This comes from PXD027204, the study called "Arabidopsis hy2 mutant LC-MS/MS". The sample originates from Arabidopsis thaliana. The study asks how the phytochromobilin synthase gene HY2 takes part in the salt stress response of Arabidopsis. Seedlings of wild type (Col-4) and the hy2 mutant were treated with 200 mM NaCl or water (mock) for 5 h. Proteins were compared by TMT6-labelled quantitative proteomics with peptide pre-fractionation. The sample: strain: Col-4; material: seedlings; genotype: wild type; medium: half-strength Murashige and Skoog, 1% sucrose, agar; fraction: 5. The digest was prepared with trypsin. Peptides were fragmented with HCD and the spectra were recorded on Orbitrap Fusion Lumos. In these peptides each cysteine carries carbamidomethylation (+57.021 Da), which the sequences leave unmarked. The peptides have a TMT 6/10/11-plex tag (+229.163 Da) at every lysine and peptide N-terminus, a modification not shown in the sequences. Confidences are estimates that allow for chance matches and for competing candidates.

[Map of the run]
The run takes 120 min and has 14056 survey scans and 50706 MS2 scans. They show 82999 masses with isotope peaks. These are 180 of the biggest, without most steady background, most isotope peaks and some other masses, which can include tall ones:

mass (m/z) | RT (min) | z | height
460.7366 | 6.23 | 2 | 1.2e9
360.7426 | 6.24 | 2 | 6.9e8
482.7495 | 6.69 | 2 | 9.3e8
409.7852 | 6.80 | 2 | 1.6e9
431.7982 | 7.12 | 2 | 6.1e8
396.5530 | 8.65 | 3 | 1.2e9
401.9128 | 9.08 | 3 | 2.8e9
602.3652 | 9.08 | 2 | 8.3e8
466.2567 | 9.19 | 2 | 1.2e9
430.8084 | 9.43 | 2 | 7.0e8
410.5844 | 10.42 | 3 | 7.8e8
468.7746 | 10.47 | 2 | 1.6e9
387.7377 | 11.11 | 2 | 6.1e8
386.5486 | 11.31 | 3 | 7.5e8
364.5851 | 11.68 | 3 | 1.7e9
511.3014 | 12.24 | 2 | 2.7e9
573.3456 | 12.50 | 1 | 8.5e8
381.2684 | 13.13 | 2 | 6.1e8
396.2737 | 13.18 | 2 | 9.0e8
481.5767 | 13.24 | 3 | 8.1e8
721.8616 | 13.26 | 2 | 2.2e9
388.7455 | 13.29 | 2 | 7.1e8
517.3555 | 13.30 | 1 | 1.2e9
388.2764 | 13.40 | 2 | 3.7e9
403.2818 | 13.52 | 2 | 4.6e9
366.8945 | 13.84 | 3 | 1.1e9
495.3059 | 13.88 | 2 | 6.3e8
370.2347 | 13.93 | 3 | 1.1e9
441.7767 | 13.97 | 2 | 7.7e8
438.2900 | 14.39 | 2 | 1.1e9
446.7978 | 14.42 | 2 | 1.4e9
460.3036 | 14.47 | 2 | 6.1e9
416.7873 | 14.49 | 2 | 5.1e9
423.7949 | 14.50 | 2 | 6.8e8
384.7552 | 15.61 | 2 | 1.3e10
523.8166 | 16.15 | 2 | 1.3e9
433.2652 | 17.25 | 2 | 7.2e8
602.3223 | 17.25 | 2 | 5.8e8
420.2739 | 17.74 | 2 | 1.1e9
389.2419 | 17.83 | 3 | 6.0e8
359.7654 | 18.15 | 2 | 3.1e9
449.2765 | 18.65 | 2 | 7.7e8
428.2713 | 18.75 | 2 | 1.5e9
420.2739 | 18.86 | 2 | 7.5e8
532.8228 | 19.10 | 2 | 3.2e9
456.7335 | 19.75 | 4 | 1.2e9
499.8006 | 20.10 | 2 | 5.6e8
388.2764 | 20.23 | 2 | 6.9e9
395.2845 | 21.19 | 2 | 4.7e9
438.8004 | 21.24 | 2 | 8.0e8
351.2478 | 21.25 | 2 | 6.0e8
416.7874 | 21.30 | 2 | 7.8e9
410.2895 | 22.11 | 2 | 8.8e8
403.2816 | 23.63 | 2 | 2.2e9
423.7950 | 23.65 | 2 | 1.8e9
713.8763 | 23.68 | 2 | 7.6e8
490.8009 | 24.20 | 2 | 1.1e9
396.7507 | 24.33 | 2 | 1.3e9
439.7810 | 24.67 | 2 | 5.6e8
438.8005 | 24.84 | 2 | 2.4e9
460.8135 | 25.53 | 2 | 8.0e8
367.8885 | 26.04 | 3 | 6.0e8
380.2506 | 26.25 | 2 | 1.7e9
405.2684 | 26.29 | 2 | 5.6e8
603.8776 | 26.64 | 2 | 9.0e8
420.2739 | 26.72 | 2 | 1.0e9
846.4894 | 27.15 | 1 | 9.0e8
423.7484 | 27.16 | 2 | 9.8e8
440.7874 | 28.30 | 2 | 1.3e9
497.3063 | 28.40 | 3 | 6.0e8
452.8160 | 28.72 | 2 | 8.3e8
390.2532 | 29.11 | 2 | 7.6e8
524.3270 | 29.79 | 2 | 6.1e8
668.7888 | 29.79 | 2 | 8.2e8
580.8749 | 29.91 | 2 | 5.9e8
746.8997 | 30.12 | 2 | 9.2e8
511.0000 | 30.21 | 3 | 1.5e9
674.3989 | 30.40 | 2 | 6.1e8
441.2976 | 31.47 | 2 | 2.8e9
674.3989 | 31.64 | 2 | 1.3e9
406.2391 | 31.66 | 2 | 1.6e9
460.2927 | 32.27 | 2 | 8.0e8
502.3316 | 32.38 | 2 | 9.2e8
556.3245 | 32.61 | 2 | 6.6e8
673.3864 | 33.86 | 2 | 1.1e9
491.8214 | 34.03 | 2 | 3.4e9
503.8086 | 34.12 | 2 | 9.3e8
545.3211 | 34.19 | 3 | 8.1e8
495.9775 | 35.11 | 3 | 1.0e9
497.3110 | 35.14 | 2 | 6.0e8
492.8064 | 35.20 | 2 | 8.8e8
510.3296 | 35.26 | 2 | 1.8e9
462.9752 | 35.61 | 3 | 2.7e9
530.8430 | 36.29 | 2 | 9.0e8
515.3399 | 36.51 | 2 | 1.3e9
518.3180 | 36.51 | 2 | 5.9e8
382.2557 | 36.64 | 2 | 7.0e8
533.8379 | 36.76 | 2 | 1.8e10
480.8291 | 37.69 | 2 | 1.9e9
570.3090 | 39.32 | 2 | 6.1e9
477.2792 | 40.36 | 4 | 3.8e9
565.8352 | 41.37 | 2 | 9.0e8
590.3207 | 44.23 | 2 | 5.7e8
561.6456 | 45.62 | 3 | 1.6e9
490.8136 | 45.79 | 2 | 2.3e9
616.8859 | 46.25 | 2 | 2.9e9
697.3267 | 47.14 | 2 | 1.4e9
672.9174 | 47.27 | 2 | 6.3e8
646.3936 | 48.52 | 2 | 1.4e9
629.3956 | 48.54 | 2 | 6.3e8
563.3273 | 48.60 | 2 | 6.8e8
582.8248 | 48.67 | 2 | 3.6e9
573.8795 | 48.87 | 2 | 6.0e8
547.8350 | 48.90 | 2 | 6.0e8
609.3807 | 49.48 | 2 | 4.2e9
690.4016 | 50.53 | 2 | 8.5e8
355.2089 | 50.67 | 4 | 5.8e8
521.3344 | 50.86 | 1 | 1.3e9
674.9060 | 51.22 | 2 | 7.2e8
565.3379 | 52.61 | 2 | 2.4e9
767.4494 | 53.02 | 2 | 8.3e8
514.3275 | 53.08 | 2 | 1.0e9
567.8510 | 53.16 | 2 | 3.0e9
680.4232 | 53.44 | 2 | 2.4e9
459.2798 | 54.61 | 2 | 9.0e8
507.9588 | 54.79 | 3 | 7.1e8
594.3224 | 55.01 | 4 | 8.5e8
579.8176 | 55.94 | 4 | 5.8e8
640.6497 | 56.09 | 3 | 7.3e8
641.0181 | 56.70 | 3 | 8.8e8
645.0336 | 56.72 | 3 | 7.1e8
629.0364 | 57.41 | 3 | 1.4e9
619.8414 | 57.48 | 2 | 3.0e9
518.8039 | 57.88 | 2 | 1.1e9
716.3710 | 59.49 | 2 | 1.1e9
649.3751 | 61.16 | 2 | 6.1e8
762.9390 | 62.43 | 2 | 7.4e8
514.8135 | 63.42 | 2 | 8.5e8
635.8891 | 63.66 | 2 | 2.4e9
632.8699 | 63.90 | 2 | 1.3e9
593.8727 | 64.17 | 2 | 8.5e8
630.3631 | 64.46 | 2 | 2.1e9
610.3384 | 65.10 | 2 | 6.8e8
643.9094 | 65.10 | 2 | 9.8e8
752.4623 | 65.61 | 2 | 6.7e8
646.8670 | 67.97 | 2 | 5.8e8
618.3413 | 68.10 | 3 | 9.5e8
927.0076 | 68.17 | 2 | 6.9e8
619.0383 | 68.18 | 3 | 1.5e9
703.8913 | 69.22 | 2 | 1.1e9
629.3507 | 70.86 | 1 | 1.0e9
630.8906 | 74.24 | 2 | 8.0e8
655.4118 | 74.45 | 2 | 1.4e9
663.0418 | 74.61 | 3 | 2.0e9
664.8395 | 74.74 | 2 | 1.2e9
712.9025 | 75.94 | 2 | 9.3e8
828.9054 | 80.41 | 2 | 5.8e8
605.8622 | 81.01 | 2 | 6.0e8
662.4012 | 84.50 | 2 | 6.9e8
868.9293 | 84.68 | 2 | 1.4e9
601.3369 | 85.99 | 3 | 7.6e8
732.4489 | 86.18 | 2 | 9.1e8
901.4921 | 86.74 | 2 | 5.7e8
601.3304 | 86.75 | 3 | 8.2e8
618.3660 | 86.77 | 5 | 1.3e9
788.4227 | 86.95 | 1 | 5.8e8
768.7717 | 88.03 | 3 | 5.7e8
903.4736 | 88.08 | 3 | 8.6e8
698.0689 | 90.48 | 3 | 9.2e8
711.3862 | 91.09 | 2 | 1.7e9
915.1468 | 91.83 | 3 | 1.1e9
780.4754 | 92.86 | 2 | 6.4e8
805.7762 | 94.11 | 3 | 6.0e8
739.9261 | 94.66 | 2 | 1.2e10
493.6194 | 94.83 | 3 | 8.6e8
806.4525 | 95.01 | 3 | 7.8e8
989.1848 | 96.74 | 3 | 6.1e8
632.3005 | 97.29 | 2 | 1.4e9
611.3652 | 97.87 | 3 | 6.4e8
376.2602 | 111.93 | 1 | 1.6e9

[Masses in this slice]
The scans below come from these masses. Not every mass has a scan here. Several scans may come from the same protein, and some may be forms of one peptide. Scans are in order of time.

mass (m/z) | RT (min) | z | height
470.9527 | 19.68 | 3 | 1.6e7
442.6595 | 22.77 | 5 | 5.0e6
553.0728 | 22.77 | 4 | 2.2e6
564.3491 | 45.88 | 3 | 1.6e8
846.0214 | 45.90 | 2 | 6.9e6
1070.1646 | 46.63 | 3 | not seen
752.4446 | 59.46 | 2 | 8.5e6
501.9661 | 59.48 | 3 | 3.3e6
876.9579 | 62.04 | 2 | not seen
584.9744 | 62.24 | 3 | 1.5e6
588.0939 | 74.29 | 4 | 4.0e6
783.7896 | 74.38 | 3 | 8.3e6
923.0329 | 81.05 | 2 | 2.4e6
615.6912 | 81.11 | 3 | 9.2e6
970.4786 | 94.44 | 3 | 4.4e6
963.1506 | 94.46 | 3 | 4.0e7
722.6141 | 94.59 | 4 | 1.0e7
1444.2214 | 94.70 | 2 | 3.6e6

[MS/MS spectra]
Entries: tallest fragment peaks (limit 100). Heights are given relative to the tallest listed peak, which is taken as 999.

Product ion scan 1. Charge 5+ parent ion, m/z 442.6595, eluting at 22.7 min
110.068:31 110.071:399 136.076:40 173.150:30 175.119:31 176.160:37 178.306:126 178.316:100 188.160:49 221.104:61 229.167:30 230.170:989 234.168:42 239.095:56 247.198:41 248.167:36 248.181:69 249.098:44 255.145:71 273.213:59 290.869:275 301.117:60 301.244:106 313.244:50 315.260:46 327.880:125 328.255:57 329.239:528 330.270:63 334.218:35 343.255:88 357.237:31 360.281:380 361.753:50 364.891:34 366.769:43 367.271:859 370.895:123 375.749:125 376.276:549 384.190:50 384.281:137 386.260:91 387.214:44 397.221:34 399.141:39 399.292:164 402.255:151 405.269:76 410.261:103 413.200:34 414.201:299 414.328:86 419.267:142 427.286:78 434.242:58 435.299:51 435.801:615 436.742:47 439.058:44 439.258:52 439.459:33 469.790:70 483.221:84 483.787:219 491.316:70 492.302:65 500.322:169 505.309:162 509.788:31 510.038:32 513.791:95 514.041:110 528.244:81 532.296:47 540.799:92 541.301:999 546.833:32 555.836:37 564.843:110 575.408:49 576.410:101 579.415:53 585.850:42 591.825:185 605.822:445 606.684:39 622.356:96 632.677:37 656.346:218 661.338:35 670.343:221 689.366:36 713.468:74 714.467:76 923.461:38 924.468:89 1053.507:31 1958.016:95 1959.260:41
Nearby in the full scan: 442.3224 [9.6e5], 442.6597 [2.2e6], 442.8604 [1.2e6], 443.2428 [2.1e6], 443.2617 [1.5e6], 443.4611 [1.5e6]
Assigned peaks: 376.276 (y1); 367.271 (y2 2+); 435.801 (y3 2+); 290.869 (y3 3+); 500.322 (y4 2+); 564.843 (y5 2+); 622.356 (y6 2+); 375.749 (b2 2+); 419.267 (b3 2+); 483.787 (b4 2+); 541.301 (b5 2+); 605.822 (b6 2+); 670.343 (b7 2+); 427.286 (y3-NH3 2+); 491.316 (y4-H2O 2+); 555.836 (y5-H2O 2+); 410.261 (b3-H2O 2+); 532.296 (b5-H2O 2+); 661.338 (b7-H2O 2+); 439.058 (prec-H2O 5+); 439.258 (prec-NH3 5+); 689.366 (internal KSED); 110.071 (immonium H); 136.076 (immonium Y); 230.170 (whole tag); 439.459 (prec-NH3 5+ iso1)
Call: YKSEDEEHKK, probability 0.99
Protein: Heat shock 70 kDa protein 1 (HSP70-1, P22953) (or a close relative)

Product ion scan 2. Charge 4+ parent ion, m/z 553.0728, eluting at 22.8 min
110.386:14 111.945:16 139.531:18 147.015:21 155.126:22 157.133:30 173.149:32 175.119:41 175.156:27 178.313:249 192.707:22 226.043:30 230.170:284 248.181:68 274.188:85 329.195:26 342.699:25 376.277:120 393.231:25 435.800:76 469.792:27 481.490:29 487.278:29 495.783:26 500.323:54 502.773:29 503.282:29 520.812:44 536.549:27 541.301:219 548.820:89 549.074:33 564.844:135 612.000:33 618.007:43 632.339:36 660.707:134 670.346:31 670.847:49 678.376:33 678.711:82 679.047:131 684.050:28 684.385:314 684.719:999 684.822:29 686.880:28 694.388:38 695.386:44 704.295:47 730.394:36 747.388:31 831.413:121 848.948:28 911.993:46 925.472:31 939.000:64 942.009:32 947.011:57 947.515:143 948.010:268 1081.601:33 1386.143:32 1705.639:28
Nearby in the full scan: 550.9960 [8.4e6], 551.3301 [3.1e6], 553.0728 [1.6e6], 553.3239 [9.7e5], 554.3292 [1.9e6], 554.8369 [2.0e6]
Same neutral mass as scan 1, in a different charge state and at about the same time. The peaks in common include scan 1's b5 2+, b7 2+, y1, y3 2+, y4 2+ and y5 2+.
Assigned peaks: 376.277 (y1); 435.800 (y3 2+); 500.323 (y4 2+); 564.844 (y5 2+); 686.880 (y7 2+); 730.394 (y8 2+); 393.231 (b1); 1081.601 (b5); 541.301 (b5 2+); 670.346 (b7 2+); 612.000 (b9 3+); 548.820 (prec-NH3 4+); 230.170 (whole tag); 549.074 (prec-NH3 4+ iso1); 670.847 (b7 2+ iso1)
Call: YKSEDEEHKK, probability 0.99
Protein: Heat shock 70 kDa protein 1 (HSP70-1, P22953) (or a close relative)

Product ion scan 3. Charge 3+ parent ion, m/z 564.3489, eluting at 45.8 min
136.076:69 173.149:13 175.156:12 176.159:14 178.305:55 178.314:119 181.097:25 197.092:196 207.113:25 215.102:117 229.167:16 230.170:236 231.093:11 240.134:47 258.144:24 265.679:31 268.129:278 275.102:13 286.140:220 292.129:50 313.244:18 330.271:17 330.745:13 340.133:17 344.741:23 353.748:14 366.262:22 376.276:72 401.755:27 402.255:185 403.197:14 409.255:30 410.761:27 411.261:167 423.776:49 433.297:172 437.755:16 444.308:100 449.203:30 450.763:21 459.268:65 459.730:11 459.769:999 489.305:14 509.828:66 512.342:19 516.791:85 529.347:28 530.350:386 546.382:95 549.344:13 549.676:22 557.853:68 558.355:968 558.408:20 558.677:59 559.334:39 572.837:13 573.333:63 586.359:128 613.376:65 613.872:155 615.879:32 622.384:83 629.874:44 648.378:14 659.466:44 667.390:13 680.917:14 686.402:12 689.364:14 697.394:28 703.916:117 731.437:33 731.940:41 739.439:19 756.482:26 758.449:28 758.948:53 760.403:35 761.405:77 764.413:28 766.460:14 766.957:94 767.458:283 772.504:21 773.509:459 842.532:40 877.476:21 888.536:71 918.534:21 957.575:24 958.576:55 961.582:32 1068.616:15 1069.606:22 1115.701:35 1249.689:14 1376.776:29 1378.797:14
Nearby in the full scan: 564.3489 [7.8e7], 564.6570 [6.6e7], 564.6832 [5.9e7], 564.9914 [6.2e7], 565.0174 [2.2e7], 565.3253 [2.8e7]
Assigned peaks: 376.276 (y1); 433.297 (y2); 546.382 (y3); 659.466 (y4); 773.509 (y5); 888.536 (y6); 680.917 (y8 2+); 344.741 (b2 2+); 402.255 (b3 2+); 918.534 (b4); 459.769 (b4 2+); 516.791 (b5 2+); 573.333 (b6 2+); 629.874 (b7 2+); 756.482 (y5-NH3); 450.763 (b4-H2O 2+); 558.677 (prec-NH3 3+); 230.170 (whole tag)
Call: TKDN[+0.9840]NLLGK, probability 0.99
Protein: Heat shock 70 kDa protein 1 (HSP70-1, P22953) (or a close relative)

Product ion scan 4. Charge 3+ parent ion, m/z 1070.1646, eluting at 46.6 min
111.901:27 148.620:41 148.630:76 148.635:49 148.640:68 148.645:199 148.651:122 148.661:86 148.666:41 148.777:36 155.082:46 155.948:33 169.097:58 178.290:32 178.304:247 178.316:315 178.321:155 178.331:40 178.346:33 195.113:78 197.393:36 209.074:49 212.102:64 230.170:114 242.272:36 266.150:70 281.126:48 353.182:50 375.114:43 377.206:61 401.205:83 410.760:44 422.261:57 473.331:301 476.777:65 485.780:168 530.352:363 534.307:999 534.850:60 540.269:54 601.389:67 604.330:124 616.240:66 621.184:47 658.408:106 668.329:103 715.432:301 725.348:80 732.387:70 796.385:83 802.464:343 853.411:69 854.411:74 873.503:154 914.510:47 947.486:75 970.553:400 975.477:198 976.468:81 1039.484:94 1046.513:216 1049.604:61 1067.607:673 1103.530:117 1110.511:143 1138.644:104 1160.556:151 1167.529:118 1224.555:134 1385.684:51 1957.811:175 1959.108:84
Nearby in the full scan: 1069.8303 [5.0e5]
Assigned peaks: 473.331 (y2); 530.352 (y3); 601.389 (y4); 658.408 (y5); 715.432 (y6); 802.464 (y7); 873.503 (y8); 970.553 (y9); 485.780 (y9 2+); 1067.607 (y10); 534.307 (y10 2+); 1138.644 (y11); 377.206 (b1); 540.269 (b2); 668.329 (b3); 725.348 (b4); 796.385 (b5); 853.411 (b6); 1110.511 (b9); 1167.529 (b10); 1224.555 (b11); 476.777 (y9-H2O 2+); 1049.604 (y10-H2O); 604.330 (b3-CH4SO); 732.387 (b5-CH4SO); 975.477 (b8-CH4SO); 1046.513 (b9-CH4SO); 1103.530 (b10-CH4SO); 1160.556 (b11-CH4SO); 155.082 (internal GP); 169.097 (internal AP); 195.113 (internal PP); 212.102 (internal GGP); 266.150 (internal APP); 353.182 (internal PPAS); 230.170 (whole tag); 854.411 (b6 iso1)
Call: M[+15.9949]YQGAGGEAGGPGASGMDDDAPPASGGAGPK via the M+1 peak, probability 0.99
Protein: Heat shock 70 kDa protein 1 (HSP70-1, P22953)

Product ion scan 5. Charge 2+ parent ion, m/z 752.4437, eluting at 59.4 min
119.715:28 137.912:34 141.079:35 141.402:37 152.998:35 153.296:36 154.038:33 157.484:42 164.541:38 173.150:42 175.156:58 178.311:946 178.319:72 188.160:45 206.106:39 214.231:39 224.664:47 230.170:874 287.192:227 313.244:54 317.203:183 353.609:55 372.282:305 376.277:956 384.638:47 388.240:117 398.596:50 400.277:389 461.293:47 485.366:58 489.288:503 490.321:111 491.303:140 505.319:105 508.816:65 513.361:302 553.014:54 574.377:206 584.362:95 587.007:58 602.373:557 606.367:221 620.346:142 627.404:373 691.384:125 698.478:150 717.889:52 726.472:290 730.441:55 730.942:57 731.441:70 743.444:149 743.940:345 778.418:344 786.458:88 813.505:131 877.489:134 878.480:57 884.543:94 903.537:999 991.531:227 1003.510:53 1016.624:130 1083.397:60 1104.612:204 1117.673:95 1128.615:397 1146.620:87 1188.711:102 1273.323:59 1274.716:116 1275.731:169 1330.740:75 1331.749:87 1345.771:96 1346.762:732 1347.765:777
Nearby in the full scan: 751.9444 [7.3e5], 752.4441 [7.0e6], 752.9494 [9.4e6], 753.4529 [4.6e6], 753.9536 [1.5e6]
Assigned peaks: 376.277 (y1); 491.303 (y2); 620.346 (y3); 691.384 (y4); 778.418 (y5); 877.489 (y6); 991.531 (y7); 1104.612 (y8); 287.192 (b1); 400.277 (b2); 513.361 (b3); 627.404 (b4); 726.472 (b5); 813.505 (b6); 884.543 (b7); 1128.615 (b9); 372.282 (a2); 485.366 (a3); 698.478 (a5); 743.444 (prec-H2O 2+); 230.170 (whole tag)
Call: GILNVSAEDK, probability 0.99
Protein: Heat shock 70 kDa protein 1 (HSP70-1, P22953) (or a close relative)

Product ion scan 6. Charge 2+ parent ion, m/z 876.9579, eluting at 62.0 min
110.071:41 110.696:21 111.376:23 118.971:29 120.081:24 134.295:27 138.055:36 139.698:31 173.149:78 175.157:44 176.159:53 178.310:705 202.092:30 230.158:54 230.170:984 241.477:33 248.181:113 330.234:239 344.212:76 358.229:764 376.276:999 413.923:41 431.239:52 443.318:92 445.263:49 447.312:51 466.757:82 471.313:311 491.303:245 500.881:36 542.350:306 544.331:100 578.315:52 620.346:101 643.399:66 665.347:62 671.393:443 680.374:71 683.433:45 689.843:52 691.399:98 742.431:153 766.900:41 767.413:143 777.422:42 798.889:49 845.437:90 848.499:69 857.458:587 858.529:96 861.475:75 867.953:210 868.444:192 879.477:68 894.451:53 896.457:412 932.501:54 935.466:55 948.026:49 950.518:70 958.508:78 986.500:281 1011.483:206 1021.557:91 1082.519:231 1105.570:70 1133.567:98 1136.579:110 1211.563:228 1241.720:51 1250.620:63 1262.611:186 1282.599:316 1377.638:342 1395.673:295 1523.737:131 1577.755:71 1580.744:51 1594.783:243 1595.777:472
Assigned peaks: 376.276 (y1); 491.303 (y2); 620.346 (y3); 767.413 (y4); 896.457 (y5); 1011.483 (y6); 1082.519 (y7); 1211.563 (y8); 1282.599 (y9); 1395.673 (y10); 358.229 (b1); 471.313 (b2); 542.350 (b3); 671.393 (b4); 742.431 (b5); 857.458 (b6); 986.500 (b7); 1133.567 (b8); 1262.611 (b9); 1377.638 (b10); 330.234 (a1); 443.318 (a2); 643.399 (a4); 958.508 (a7); 1105.570 (a8); 867.953 (prec-H2O 2+); 868.444 (prec-NH3 2+); 120.081 (immonium F); 230.170 (whole tag)
Call: QLAEADEFEDK, probability 0.99
Protein: Heat shock 70 kDa protein 1 (HSP70-1, P22953) (or a close relative)

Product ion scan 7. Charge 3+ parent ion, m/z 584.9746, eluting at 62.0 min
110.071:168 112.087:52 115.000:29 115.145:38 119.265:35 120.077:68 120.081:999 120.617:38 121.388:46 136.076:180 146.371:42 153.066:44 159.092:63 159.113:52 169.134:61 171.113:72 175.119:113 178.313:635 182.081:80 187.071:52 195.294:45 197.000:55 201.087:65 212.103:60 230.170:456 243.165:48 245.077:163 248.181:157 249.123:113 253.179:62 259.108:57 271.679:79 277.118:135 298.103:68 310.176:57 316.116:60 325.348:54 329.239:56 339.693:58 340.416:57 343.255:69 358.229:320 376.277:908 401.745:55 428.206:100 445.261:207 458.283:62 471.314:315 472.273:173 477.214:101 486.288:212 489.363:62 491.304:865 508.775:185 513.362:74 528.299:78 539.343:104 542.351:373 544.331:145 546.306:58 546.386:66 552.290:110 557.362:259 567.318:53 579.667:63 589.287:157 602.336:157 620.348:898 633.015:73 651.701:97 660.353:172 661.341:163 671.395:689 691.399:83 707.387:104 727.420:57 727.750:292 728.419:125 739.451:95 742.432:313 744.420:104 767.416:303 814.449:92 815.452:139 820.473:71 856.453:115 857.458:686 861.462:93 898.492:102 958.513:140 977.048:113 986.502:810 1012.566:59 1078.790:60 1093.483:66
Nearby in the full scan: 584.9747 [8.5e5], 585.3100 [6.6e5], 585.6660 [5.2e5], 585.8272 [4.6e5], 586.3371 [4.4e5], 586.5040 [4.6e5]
The same neutral mass as scan 6, in a different charge state and at about the same time. Shared peaks include that scan's b4, b5, b6, b7, y1, y2, y3 and y4.
Assigned peaks: 376.277 (y1); 491.304 (y2); 620.348 (y3); 767.416 (y4); 428.206 (y9 3+); 358.229 (b1); 471.314 (b2); 542.351 (b3); 671.395 (b4); 742.432 (b5); 857.458 (b6); 986.502 (b7); 602.336 (y3-H2O); 958.513 (a7); 187.071 (internal AD); 201.087 (internal AE); 245.077 (internal DE); 249.123 (internal EF-CO); 259.108 (internal EF-H2O); 277.118 (internal EF); 298.103 (internal EAD-H2O); 316.116 (internal EAD); 120.081 (immonium F); 230.170 (whole tag)
Call: QLAEADEFEDK, probability 0.99
Protein: Heat shock 70 kDa protein 1 (HSP70-1, P22953) (or a close relative)

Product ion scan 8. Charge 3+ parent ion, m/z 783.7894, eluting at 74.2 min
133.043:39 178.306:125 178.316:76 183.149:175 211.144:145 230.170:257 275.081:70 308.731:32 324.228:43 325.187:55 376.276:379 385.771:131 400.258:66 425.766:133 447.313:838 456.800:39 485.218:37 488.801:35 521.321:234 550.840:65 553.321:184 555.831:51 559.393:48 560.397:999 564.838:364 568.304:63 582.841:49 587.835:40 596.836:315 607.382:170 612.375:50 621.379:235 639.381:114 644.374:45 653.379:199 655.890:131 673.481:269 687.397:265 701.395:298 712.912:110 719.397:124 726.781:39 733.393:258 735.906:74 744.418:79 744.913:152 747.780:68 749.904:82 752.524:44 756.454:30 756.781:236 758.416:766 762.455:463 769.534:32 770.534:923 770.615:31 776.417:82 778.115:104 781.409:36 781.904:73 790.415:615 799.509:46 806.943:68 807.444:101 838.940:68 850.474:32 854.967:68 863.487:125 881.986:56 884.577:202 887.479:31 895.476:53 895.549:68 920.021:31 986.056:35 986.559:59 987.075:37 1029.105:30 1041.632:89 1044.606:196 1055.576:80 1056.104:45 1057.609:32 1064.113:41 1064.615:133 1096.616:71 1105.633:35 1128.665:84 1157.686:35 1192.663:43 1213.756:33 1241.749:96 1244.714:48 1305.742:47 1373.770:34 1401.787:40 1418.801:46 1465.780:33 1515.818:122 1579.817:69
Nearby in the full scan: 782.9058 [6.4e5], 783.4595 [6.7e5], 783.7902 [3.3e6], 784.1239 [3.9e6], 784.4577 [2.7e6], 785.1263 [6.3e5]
Assigned peaks: 376.276 (y1); 447.313 (y2); 560.397 (y3); 673.481 (y4); 770.534 (y5); 385.771 (y5 2+); 884.577 (y6); 1044.606 (y7); 1157.686 (y8); 1244.714 (y9); 1373.770 (y10); 987.075 (y13 2+); 488.801 (b4 2+); 1105.633 (b5); 553.321 (b5 2+); 1192.663 (b6); 596.836 (b6 2+); 1305.742 (b7); 653.379 (b7 2+); 1465.780 (b8); 733.393 (b8 2+); 1579.817 (b9); 790.415 (b9 2+); 838.940 (b10 2+); 895.476 (b11 2+); 799.509 (b3-CH4SO); 1041.632 (b5-CH4SO); 1128.665 (b6-CH4SO); 587.835 (b6-H2O 2+); 1241.749 (b7-CH4SO); 644.374 (b7-H2O 2+); 1401.787 (b8-CH4SO); 1515.818 (b9-CH4SO); 781.409 (b9-H2O 2+); 781.904 (b9-NH3 2+); 762.455 (prec-CH4SO 3+); 778.115 (prec-NH3 3+); 183.149 (internal PI-CO); 211.144 (internal PI); 275.081 (internal CN); 324.228 (internal PII); 325.187 (internal NPI); 485.218 (internal ICNP); 133.043 (immonium C(cam)); 230.170 (whole tag)
Call: M[+15.9949]KELESICNPIIAK, probability 0.99
Protein: Heat shock 70 kDa protein 1 (HSP70-1, P22953) (or a close relative)

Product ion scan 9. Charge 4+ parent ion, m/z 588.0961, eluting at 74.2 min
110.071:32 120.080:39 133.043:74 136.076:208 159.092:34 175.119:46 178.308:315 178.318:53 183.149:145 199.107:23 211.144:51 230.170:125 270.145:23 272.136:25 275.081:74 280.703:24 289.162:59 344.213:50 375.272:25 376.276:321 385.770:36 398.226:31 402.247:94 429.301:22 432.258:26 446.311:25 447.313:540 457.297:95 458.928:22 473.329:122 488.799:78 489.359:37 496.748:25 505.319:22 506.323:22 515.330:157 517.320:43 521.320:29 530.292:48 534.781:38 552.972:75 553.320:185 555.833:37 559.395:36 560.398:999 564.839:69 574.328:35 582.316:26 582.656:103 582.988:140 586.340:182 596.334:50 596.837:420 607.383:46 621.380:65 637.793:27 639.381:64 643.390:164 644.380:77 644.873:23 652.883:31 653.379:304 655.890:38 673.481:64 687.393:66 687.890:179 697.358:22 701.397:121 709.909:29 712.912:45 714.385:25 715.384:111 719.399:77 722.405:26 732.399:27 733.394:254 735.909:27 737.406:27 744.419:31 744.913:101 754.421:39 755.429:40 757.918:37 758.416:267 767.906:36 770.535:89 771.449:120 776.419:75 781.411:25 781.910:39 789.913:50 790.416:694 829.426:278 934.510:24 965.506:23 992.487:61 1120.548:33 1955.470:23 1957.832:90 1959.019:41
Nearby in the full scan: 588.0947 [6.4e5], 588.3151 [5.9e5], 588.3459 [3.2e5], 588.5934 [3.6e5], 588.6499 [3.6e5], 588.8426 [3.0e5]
The same neutral mass as scan 8, at another charge and at about the same time. The peaks in common include scan 8's b8 2+, b9 2+, y1, y2, y3, y4, y5 and y5 2+.
Assigned peaks: 376.276 (y1); 447.313 (y2); 560.398 (y3); 280.703 (y3 2+); 673.481 (y4); 770.535 (y5); 385.770 (y5 2+); 687.393 (y10 2+); 432.258 (b3 2+); 488.799 (b4 2+); 553.320 (b5 2+); 596.837 (b6 2+); 653.379 (b7 2+); 733.394 (b8 2+); 790.416 (b9 2+); 429.301 (y2-H2O); 644.380 (b7-H2O 2+); 781.411 (b9-H2O 2+); 781.910 (b9-NH3 2+); 183.149 (internal PI-CO); 211.144 (internal PI); 275.081 (internal CN); 133.043 (immonium C(cam)); 230.170 (whole tag)
Call: M[+15.9949]KELESICNPIIAK, probability 0.99
Protein: Heat shock 70 kDa protein 1 (HSP70-1, P22953) (or a close relative)

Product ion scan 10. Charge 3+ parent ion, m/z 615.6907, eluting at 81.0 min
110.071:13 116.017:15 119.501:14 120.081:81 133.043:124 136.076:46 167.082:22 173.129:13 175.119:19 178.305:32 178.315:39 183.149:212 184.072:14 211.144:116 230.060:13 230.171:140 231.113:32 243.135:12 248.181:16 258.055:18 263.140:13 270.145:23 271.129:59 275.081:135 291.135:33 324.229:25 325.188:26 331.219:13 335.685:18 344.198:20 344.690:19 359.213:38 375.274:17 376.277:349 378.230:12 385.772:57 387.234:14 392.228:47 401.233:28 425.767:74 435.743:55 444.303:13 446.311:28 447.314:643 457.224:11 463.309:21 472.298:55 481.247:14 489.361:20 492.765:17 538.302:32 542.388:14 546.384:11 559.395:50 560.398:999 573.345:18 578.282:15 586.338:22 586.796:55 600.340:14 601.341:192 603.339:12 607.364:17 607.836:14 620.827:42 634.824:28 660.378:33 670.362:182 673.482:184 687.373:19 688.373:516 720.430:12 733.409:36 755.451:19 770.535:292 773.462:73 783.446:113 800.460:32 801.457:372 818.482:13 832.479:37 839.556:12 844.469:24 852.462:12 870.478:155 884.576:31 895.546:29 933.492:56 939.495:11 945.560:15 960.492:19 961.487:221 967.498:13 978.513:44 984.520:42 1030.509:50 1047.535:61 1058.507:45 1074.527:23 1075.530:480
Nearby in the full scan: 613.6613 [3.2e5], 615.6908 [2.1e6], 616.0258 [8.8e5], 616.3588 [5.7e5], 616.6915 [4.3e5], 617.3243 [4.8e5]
Compared with scan 8, this peptide measures about 504.30 Da lighter. Recurring here: scan 8's y1, y2, y3, y4, y5, y5 2+ and y6. Moved by the same mass: that scan's b5 to 601.341 (b3 here), b6 to 688.373 (b4 here), b7 to 801.457 (b5 here), b8 to 961.487 (b6 here), b9 to 1075.530 (b7 here).
Assigned peaks: 376.277 (y1); 447.314 (y2); 560.398 (y3); 673.482 (y4); 770.535 (y5); 385.772 (y5 2+); 884.576 (y6); 359.213 (b1); 472.298 (b2); 601.341 (b3); 688.373 (b4); 801.457 (b5); 961.487 (b6); 1075.530 (b7); 542.388 (y3-H2O); 670.362 (b4-H2O); 783.446 (b5-H2O); 1058.507 (b7-NH3); 331.219 (a1); 444.303 (a2); 573.345 (a3); 660.378 (a4); 773.462 (a5); 933.492 (a6); 1047.535 (a7); 183.149 (internal PI-CO); 211.144 (internal PI); 243.135 (internal LE); 275.081 (internal CN); 324.229 (internal PII); 325.188 (internal NPI); 133.043 (immonium C(cam)); 230.171 (whole tag)
Call: ELESICNPIIAK, probability 0.99
Protein: Heat shock 70 kDa protein 1 (HSP70-1, P22953) (or a close relative)

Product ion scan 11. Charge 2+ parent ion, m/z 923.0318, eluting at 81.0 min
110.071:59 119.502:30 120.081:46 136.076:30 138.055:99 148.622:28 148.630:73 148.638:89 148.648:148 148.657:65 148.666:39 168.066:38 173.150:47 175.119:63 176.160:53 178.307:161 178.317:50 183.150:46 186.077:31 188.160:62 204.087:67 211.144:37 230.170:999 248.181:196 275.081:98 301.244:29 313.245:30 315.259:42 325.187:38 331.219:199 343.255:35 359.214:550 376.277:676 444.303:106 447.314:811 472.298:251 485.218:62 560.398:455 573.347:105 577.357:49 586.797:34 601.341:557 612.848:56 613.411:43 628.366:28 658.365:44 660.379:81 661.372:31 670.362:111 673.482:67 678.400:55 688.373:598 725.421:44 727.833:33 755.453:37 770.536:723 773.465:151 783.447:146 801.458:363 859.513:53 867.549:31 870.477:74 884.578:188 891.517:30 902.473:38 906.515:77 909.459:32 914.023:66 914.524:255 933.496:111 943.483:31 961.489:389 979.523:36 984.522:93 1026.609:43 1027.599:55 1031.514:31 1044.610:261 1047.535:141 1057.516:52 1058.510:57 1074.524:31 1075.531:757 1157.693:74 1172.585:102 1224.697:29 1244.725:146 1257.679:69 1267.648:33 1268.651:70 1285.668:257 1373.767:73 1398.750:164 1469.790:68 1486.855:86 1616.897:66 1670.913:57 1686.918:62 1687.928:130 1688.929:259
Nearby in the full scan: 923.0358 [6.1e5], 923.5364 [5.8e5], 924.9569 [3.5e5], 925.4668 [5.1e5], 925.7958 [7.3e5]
The same neutral mass as scan 10, in a different charge state and at about the same time. Shared peaks include that scan's b6, b7, y1, y2, y3, y4, y5 and y6.
Assigned peaks: 376.277 (y1); 447.314 (y2); 560.398 (y3); 673.482 (y4); 770.536 (y5); 884.578 (y6); 1044.610 (y7); 1157.693 (y8); 1244.725 (y9); 1373.767 (y10); 1486.855 (y11); 359.214 (b1); 472.298 (b2); 601.341 (b3); 688.373 (b4); 801.458 (b5); 961.489 (b6); 1075.531 (b7); 1172.585 (b8); 1285.668 (b9); 1398.750 (b10); 1469.790 (b11); 867.549 (y6-NH3); 670.362 (b4-H2O); 783.447 (b5-H2O); 943.483 (b6-H2O); 1057.516 (b7-H2O); 1058.510 (b7-NH3); 1267.648 (b9-H2O); 1268.651 (b9-NH3); 331.219 (a1); 444.303 (a2); 573.347 (a3); 660.379 (a4); 773.465 (a5); 933.496 (a6); 1047.535 (a7); 1257.679 (a9); 914.023 (prec-H2O 2+); 914.524 (prec-NH3 2+); 183.150 (internal PI-CO); 211.144 (internal PI); 275.081 (internal CN); 325.187 (internal NPI); 485.218 (internal ICNP); 230.170 (whole tag)
Call: ELESICNPIIAK, probability 0.99
Protein: Heat shock 70 kDa protein 1 (HSP70-1, P22953) (or a close relative)

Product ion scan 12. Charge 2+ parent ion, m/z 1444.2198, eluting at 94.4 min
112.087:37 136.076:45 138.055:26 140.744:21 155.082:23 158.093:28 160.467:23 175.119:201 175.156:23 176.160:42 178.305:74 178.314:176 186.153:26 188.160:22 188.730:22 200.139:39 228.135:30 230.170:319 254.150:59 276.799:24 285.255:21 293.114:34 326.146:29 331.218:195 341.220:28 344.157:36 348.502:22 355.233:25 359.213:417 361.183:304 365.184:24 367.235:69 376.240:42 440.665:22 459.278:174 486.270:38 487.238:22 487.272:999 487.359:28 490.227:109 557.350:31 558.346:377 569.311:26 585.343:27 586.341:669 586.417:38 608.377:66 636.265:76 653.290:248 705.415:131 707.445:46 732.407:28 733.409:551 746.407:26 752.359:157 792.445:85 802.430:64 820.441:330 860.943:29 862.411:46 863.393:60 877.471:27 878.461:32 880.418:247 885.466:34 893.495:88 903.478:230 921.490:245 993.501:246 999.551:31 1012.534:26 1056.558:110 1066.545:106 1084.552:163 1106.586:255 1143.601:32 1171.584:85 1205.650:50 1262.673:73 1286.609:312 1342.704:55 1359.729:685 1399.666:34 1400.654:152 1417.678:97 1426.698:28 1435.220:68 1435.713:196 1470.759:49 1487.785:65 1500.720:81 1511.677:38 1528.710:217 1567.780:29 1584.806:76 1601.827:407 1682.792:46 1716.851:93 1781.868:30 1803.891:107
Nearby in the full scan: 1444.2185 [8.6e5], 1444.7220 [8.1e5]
Assigned peaks: 175.119 (y1); 361.183 (y3); 490.227 (y4); 653.290 (y5); 752.359 (y6); 880.418 (y7); 993.501 (y8); 1106.586 (y9); 1205.650 (y10); 1262.673 (y11); 1359.729 (y12); 1487.785 (y13); 1601.827 (y14); 1716.851 (y15); 1803.891 (y16); 359.213 (b1); 487.272 (b2); 586.341 (b3); 733.409 (b4); 820.441 (b5); 921.490 (b6); 1084.552 (b7); 1171.584 (b8); 1286.609 (b9); 1400.654 (b10); 1528.710 (b11); 1682.792 (b13); 1781.868 (b14); 158.093 (y1-NH3); 344.157 (y3-NH3); 636.265 (y5-NH3); 862.411 (y7-H2O); 863.393 (y7-NH3); 1342.704 (y12-NH3); 1470.759 (y13-NH3); 1584.806 (y14-NH3); 569.311 (b3-NH3); 802.430 (b5-H2O); 903.478 (b6-H2O); 1066.545 (b7-H2O); 1511.677 (b11-NH3); 331.218 (a1); 459.278 (a2); 558.346 (a3); 705.415 (a4); 792.445 (a5); 893.495 (a6); 1056.558 (a7); 1500.720 (a11); 1435.220 (prec-H2O 2+); 1435.713 (prec-NH3 2+); 155.082 (internal PG); 200.139 (internal QV-CO); 228.135 (internal QV); 254.150 (internal PGV); 293.114 (internal YE); 341.220 (internal IQV); 355.233 (internal LIQ); 367.235 (internal PGVL); 608.377 (internal PGVLIQ); 112.087 (immonium R-NH3); 136.076 (immonium Y); 230.170 (whole tag)
Call: EQVFSTYSDNQPGVLIQVYEGER, probability 0.99
Protein: Heat shock 70 kDa protein 1 (HSP70-1, P22953) (or a close relative)

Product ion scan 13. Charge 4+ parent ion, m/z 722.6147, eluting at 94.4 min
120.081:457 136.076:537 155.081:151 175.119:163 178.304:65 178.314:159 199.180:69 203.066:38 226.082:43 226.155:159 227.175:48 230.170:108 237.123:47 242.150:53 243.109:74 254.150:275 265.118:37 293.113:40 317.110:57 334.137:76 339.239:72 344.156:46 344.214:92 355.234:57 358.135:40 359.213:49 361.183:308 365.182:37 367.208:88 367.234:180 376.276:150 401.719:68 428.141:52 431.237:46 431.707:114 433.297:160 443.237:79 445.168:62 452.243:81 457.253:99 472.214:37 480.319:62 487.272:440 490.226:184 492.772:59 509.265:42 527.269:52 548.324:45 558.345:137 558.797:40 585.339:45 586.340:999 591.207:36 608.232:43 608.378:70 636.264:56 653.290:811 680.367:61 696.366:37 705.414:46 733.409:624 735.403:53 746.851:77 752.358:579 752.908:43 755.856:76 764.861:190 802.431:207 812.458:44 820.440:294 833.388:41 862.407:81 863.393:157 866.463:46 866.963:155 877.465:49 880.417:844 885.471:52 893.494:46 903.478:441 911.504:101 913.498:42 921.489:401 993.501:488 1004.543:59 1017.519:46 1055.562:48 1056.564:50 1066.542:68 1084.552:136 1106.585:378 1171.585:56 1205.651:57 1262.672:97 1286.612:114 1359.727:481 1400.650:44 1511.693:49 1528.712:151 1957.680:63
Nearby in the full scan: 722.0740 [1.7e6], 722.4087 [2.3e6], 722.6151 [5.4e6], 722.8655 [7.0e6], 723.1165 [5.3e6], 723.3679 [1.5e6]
The same neutral mass as scan 12, at another charge and at about the same time. Shared peaks include that scan's y5, y6, y7, y8, y9, y10, y11 and y12.
Assigned peaks: 175.119 (y1); 361.183 (y3); 490.226 (y4); 653.290 (y5); 752.358 (y6); 880.417 (y7); 993.501 (y8); 1106.585 (y9); 1205.651 (y10); 1262.672 (y11); 1359.727 (y12); 680.367 (y12 2+); 359.213 (b1); 487.272 (b2); 586.340 (b3); 733.409 (b4); 820.440 (b5); 921.489 (b6); 1084.552 (b7); 1171.585 (b8); 1286.612 (b9); 1400.650 (b10); 1528.712 (b11); 344.156 (y3-NH3); 472.214 (y4-H2O); 636.264 (y5-NH3); 862.407 (y7-H2O); 863.393 (y7-NH3); 431.707 (y7-H2O 2+); 802.431 (b5-H2O); 903.478 (b6-H2O); 1066.542 (b7-H2O); 1511.693 (b11-NH3); 558.345 (a3); 705.414 (a4); 893.494 (a6); 1056.564 (a7); 155.081 (internal PG); 199.180 (internal LI-CO); 203.066 (internal SD); 227.175 (internal LI); 237.123 (internal TY-CO); 242.150 (internal IQ); 243.109 (internal NQ); 254.150 (internal PGV); 265.118 (internal TY); 293.113 (internal YE); 317.110 (internal SDN); 355.234 (internal LIQ); 358.135 (internal DNQ); 367.234 (internal PGVL); 445.168 (internal SDNQ); 480.319 (internal PGVLI); 608.378 (internal PGVLIQ); 120.081 (immonium F); 136.076 (immonium Y); 230.170 (whole tag)
Call: EQVFSTYSDNQPGVLIQVYEGER, probability 0.99
Protein: Heat shock 70 kDa protein 1 (HSP70-1, P22953) (or a close relative)

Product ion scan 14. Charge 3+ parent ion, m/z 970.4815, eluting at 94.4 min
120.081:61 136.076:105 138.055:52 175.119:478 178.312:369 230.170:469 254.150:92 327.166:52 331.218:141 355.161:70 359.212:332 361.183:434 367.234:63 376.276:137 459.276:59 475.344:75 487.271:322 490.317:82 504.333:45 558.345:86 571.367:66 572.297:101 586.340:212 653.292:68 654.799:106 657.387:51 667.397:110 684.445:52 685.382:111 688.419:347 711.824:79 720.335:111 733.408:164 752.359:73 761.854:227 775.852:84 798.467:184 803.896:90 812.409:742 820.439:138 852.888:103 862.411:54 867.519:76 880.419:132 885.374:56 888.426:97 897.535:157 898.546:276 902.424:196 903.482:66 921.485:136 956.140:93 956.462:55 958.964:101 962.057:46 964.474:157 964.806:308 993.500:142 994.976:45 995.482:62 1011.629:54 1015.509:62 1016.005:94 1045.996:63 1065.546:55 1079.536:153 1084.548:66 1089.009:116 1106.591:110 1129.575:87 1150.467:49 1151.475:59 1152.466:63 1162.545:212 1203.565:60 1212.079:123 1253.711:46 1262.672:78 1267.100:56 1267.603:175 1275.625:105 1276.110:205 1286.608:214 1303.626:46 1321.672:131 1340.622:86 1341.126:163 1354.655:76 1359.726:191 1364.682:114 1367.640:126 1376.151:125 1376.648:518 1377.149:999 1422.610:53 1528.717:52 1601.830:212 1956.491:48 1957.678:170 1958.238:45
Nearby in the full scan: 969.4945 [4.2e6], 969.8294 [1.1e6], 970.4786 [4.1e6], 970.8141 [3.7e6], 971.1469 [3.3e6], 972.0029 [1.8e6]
Compared with scan 13, the neutral mass is about 21.99 Da heavier. Shared peaks include scan 13's y3, y5, y6, y7, y8, y9, y11 and y12.
Assigned peaks: 175.119 (y1); 361.183 (y3); 653.292 (y5); 752.359 (y6); 880.419 (y7); 993.500 (y8); 1106.591 (y9); 1262.672 (y11); 1359.726 (y12); 1601.830 (y14); 994.976 (y17 2+); 1089.009 (y19 2+); 1162.545 (y20 2+); 1212.079 (y21 2+); 1276.110 (y22 2+); 359.212 (b1); 487.271 (b2); 586.340 (b3); 733.408 (b4); 820.439 (b5); 921.485 (b6); 1084.548 (b7); 862.411 (y7-H2O); 1203.565 (y21-NH3 2+); 1267.100 (y22-H2O 2+); 1267.603 (y22-NH3 2+); 903.482 (b6-H2O); 331.218 (a1); 459.276 (a2); 558.345 (a3); 964.474 (prec-H2O 3+); 964.806 (prec-NH3 3+); 254.150 (internal PGV); 367.234 (internal PGVL); 120.081 (immonium F); 136.076 (immonium Y); 230.170 (whole tag); 995.482 (y17 2+ iso1)
Call: EQVFSTYSDNQPGVLIQVYEGER, carrying a sodium ion in place of a proton (+21.982 Da) at an undetermined site, probability 0.90
Protein: Heat shock 70 kDa protein 1 (HSP70-1, P22953) (or a close relative)

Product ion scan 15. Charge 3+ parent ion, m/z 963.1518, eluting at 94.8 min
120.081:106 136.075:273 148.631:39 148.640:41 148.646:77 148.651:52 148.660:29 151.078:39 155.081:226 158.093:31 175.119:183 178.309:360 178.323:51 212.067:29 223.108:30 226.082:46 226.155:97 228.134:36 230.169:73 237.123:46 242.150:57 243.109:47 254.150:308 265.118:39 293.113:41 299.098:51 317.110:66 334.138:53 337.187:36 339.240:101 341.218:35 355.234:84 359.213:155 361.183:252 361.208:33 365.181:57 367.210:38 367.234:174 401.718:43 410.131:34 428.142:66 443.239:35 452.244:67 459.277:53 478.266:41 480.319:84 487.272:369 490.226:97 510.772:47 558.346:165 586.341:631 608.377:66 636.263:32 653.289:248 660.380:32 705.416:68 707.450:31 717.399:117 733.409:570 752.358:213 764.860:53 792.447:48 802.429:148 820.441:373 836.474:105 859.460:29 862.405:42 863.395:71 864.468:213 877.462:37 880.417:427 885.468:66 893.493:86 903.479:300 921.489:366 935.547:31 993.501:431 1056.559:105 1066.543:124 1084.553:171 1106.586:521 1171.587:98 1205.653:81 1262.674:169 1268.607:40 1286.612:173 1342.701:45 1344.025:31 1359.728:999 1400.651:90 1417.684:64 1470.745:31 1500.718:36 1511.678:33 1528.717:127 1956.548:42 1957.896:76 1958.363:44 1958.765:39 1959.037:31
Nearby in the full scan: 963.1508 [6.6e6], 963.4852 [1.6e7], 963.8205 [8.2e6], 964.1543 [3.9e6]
The same neutral mass as scan 13, in a different charge state and at about the same time. Shared peaks include that scan's y5, y6, y7, y8, y9, y10, y11 and y12.
Assigned peaks: 175.119 (y1); 361.183 (y3); 490.226 (y4); 653.289 (y5); 752.358 (y6); 880.417 (y7); 993.501 (y8); 1106.586 (y9); 1205.653 (y10); 1262.674 (y11); 1359.728 (y12); 359.213 (b1); 487.272 (b2); 586.341 (b3); 733.409 (b4); 820.441 (b5); 921.489 (b6); 1084.553 (b7); 1171.587 (b8); 1286.612 (b9); 1400.651 (b10); 1528.717 (b11); 158.093 (y1-NH3); 636.263 (y5-NH3); 862.405 (y7-H2O); 863.395 (y7-NH3); 1342.701 (y12-NH3); 802.429 (b5-H2O); 903.479 (b6-H2O); 1066.543 (b7-H2O); 1268.607 (b9-H2O); 1511.678 (b11-NH3); 459.277 (a2); 558.346 (a3); 705.416 (a4); 792.447 (a5); 893.493 (a6); 1056.559 (a7); 1500.718 (a11); 155.081 (internal PG); 228.134 (internal QV); 237.123 (internal TY-CO); 242.150 (internal IQ); 243.109 (internal NQ); 254.150 (internal PGV); 265.118 (internal TY); 293.113 (internal YE); 299.098 (internal SDN-H2O); 317.110 (internal SDN); 341.218 (internal IQV); 355.234 (internal LIQ); 367.234 (internal PGVL); 480.319 (internal PGVLI); 608.377 (internal PGVLIQ); 120.081 (immonium F); 136.075 (immonium Y); 230.169 (whole tag)
Call: EQVFSTYSDNQPGVLIQVYEGER, probability 0.99
Protein: Heat shock 70 kDa protein 1 (HSP70-1, P22953) (or a close relative)

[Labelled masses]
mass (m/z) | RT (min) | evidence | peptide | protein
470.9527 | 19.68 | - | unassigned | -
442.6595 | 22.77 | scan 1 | YKSEDEEHKK | HSP70-1 (or a close relative)
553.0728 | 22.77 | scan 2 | YKSEDEEHKK | HSP70-1 (or a close relative)
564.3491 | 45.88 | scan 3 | TKDN[+0.9840]NLLGK | HSP70-1 (or a close relative)
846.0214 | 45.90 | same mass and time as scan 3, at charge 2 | TKDN[+0.9840]NLLGK | HSP70-1 (or a close relative)
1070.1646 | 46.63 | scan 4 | M[+15.9949]YQGAGGEAGGPGASGMDDDAPPASGGAGPK via the M+1 peak | HSP70-1
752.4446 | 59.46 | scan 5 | GILNVSAEDK | HSP70-1 (or a close relative)
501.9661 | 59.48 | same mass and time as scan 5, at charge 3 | GILNVSAEDK | HSP70-1 (or a close relative)
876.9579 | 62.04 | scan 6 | QLAEADEFEDK | HSP70-1 (or a close relative)
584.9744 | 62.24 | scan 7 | QLAEADEFEDK | HSP70-1 (or a close relative)
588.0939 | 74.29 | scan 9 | M[+15.9949]KELESICNPIIAK | HSP70-1 (or a close relative)
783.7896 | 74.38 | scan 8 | M[+15.9949]KELESICNPIIAK | HSP70-1 (or a close relative)
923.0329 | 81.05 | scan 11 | ELESICNPIIAK | HSP70-1 (or a close relative)
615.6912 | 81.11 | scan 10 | ELESICNPIIAK | HSP70-1 (or a close relative)
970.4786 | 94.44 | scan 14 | EQVFSTYSDNQPGVLIQVYEGER + a sodium ion in place of a proton (+21.982 Da) (site open) | HSP70-1 (or a close relative)
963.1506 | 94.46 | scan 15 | EQVFSTYSDNQPGVLIQVYEGER | HSP70-1 (or a close relative)
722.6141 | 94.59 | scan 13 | EQVFSTYSDNQPGVLIQVYEGER | HSP70-1 (or a close relative)
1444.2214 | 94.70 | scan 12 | EQVFSTYSDNQPGVLIQVYEGER | HSP70-1 (or a close relative)

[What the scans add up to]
- Scans 1, 2, 3, 4, 5, 6, 7, 8, 9, 10, 11, 12, 13, 14 and 15: 8 peptides of Heat shock 70 kDa protein 1 (HSP70-1, P22953). These scans cover residues 431-453, 456-464, 490-499, 531-540 and 591-646 of its 651 residues. 7 of the peptides could also come from a close relative.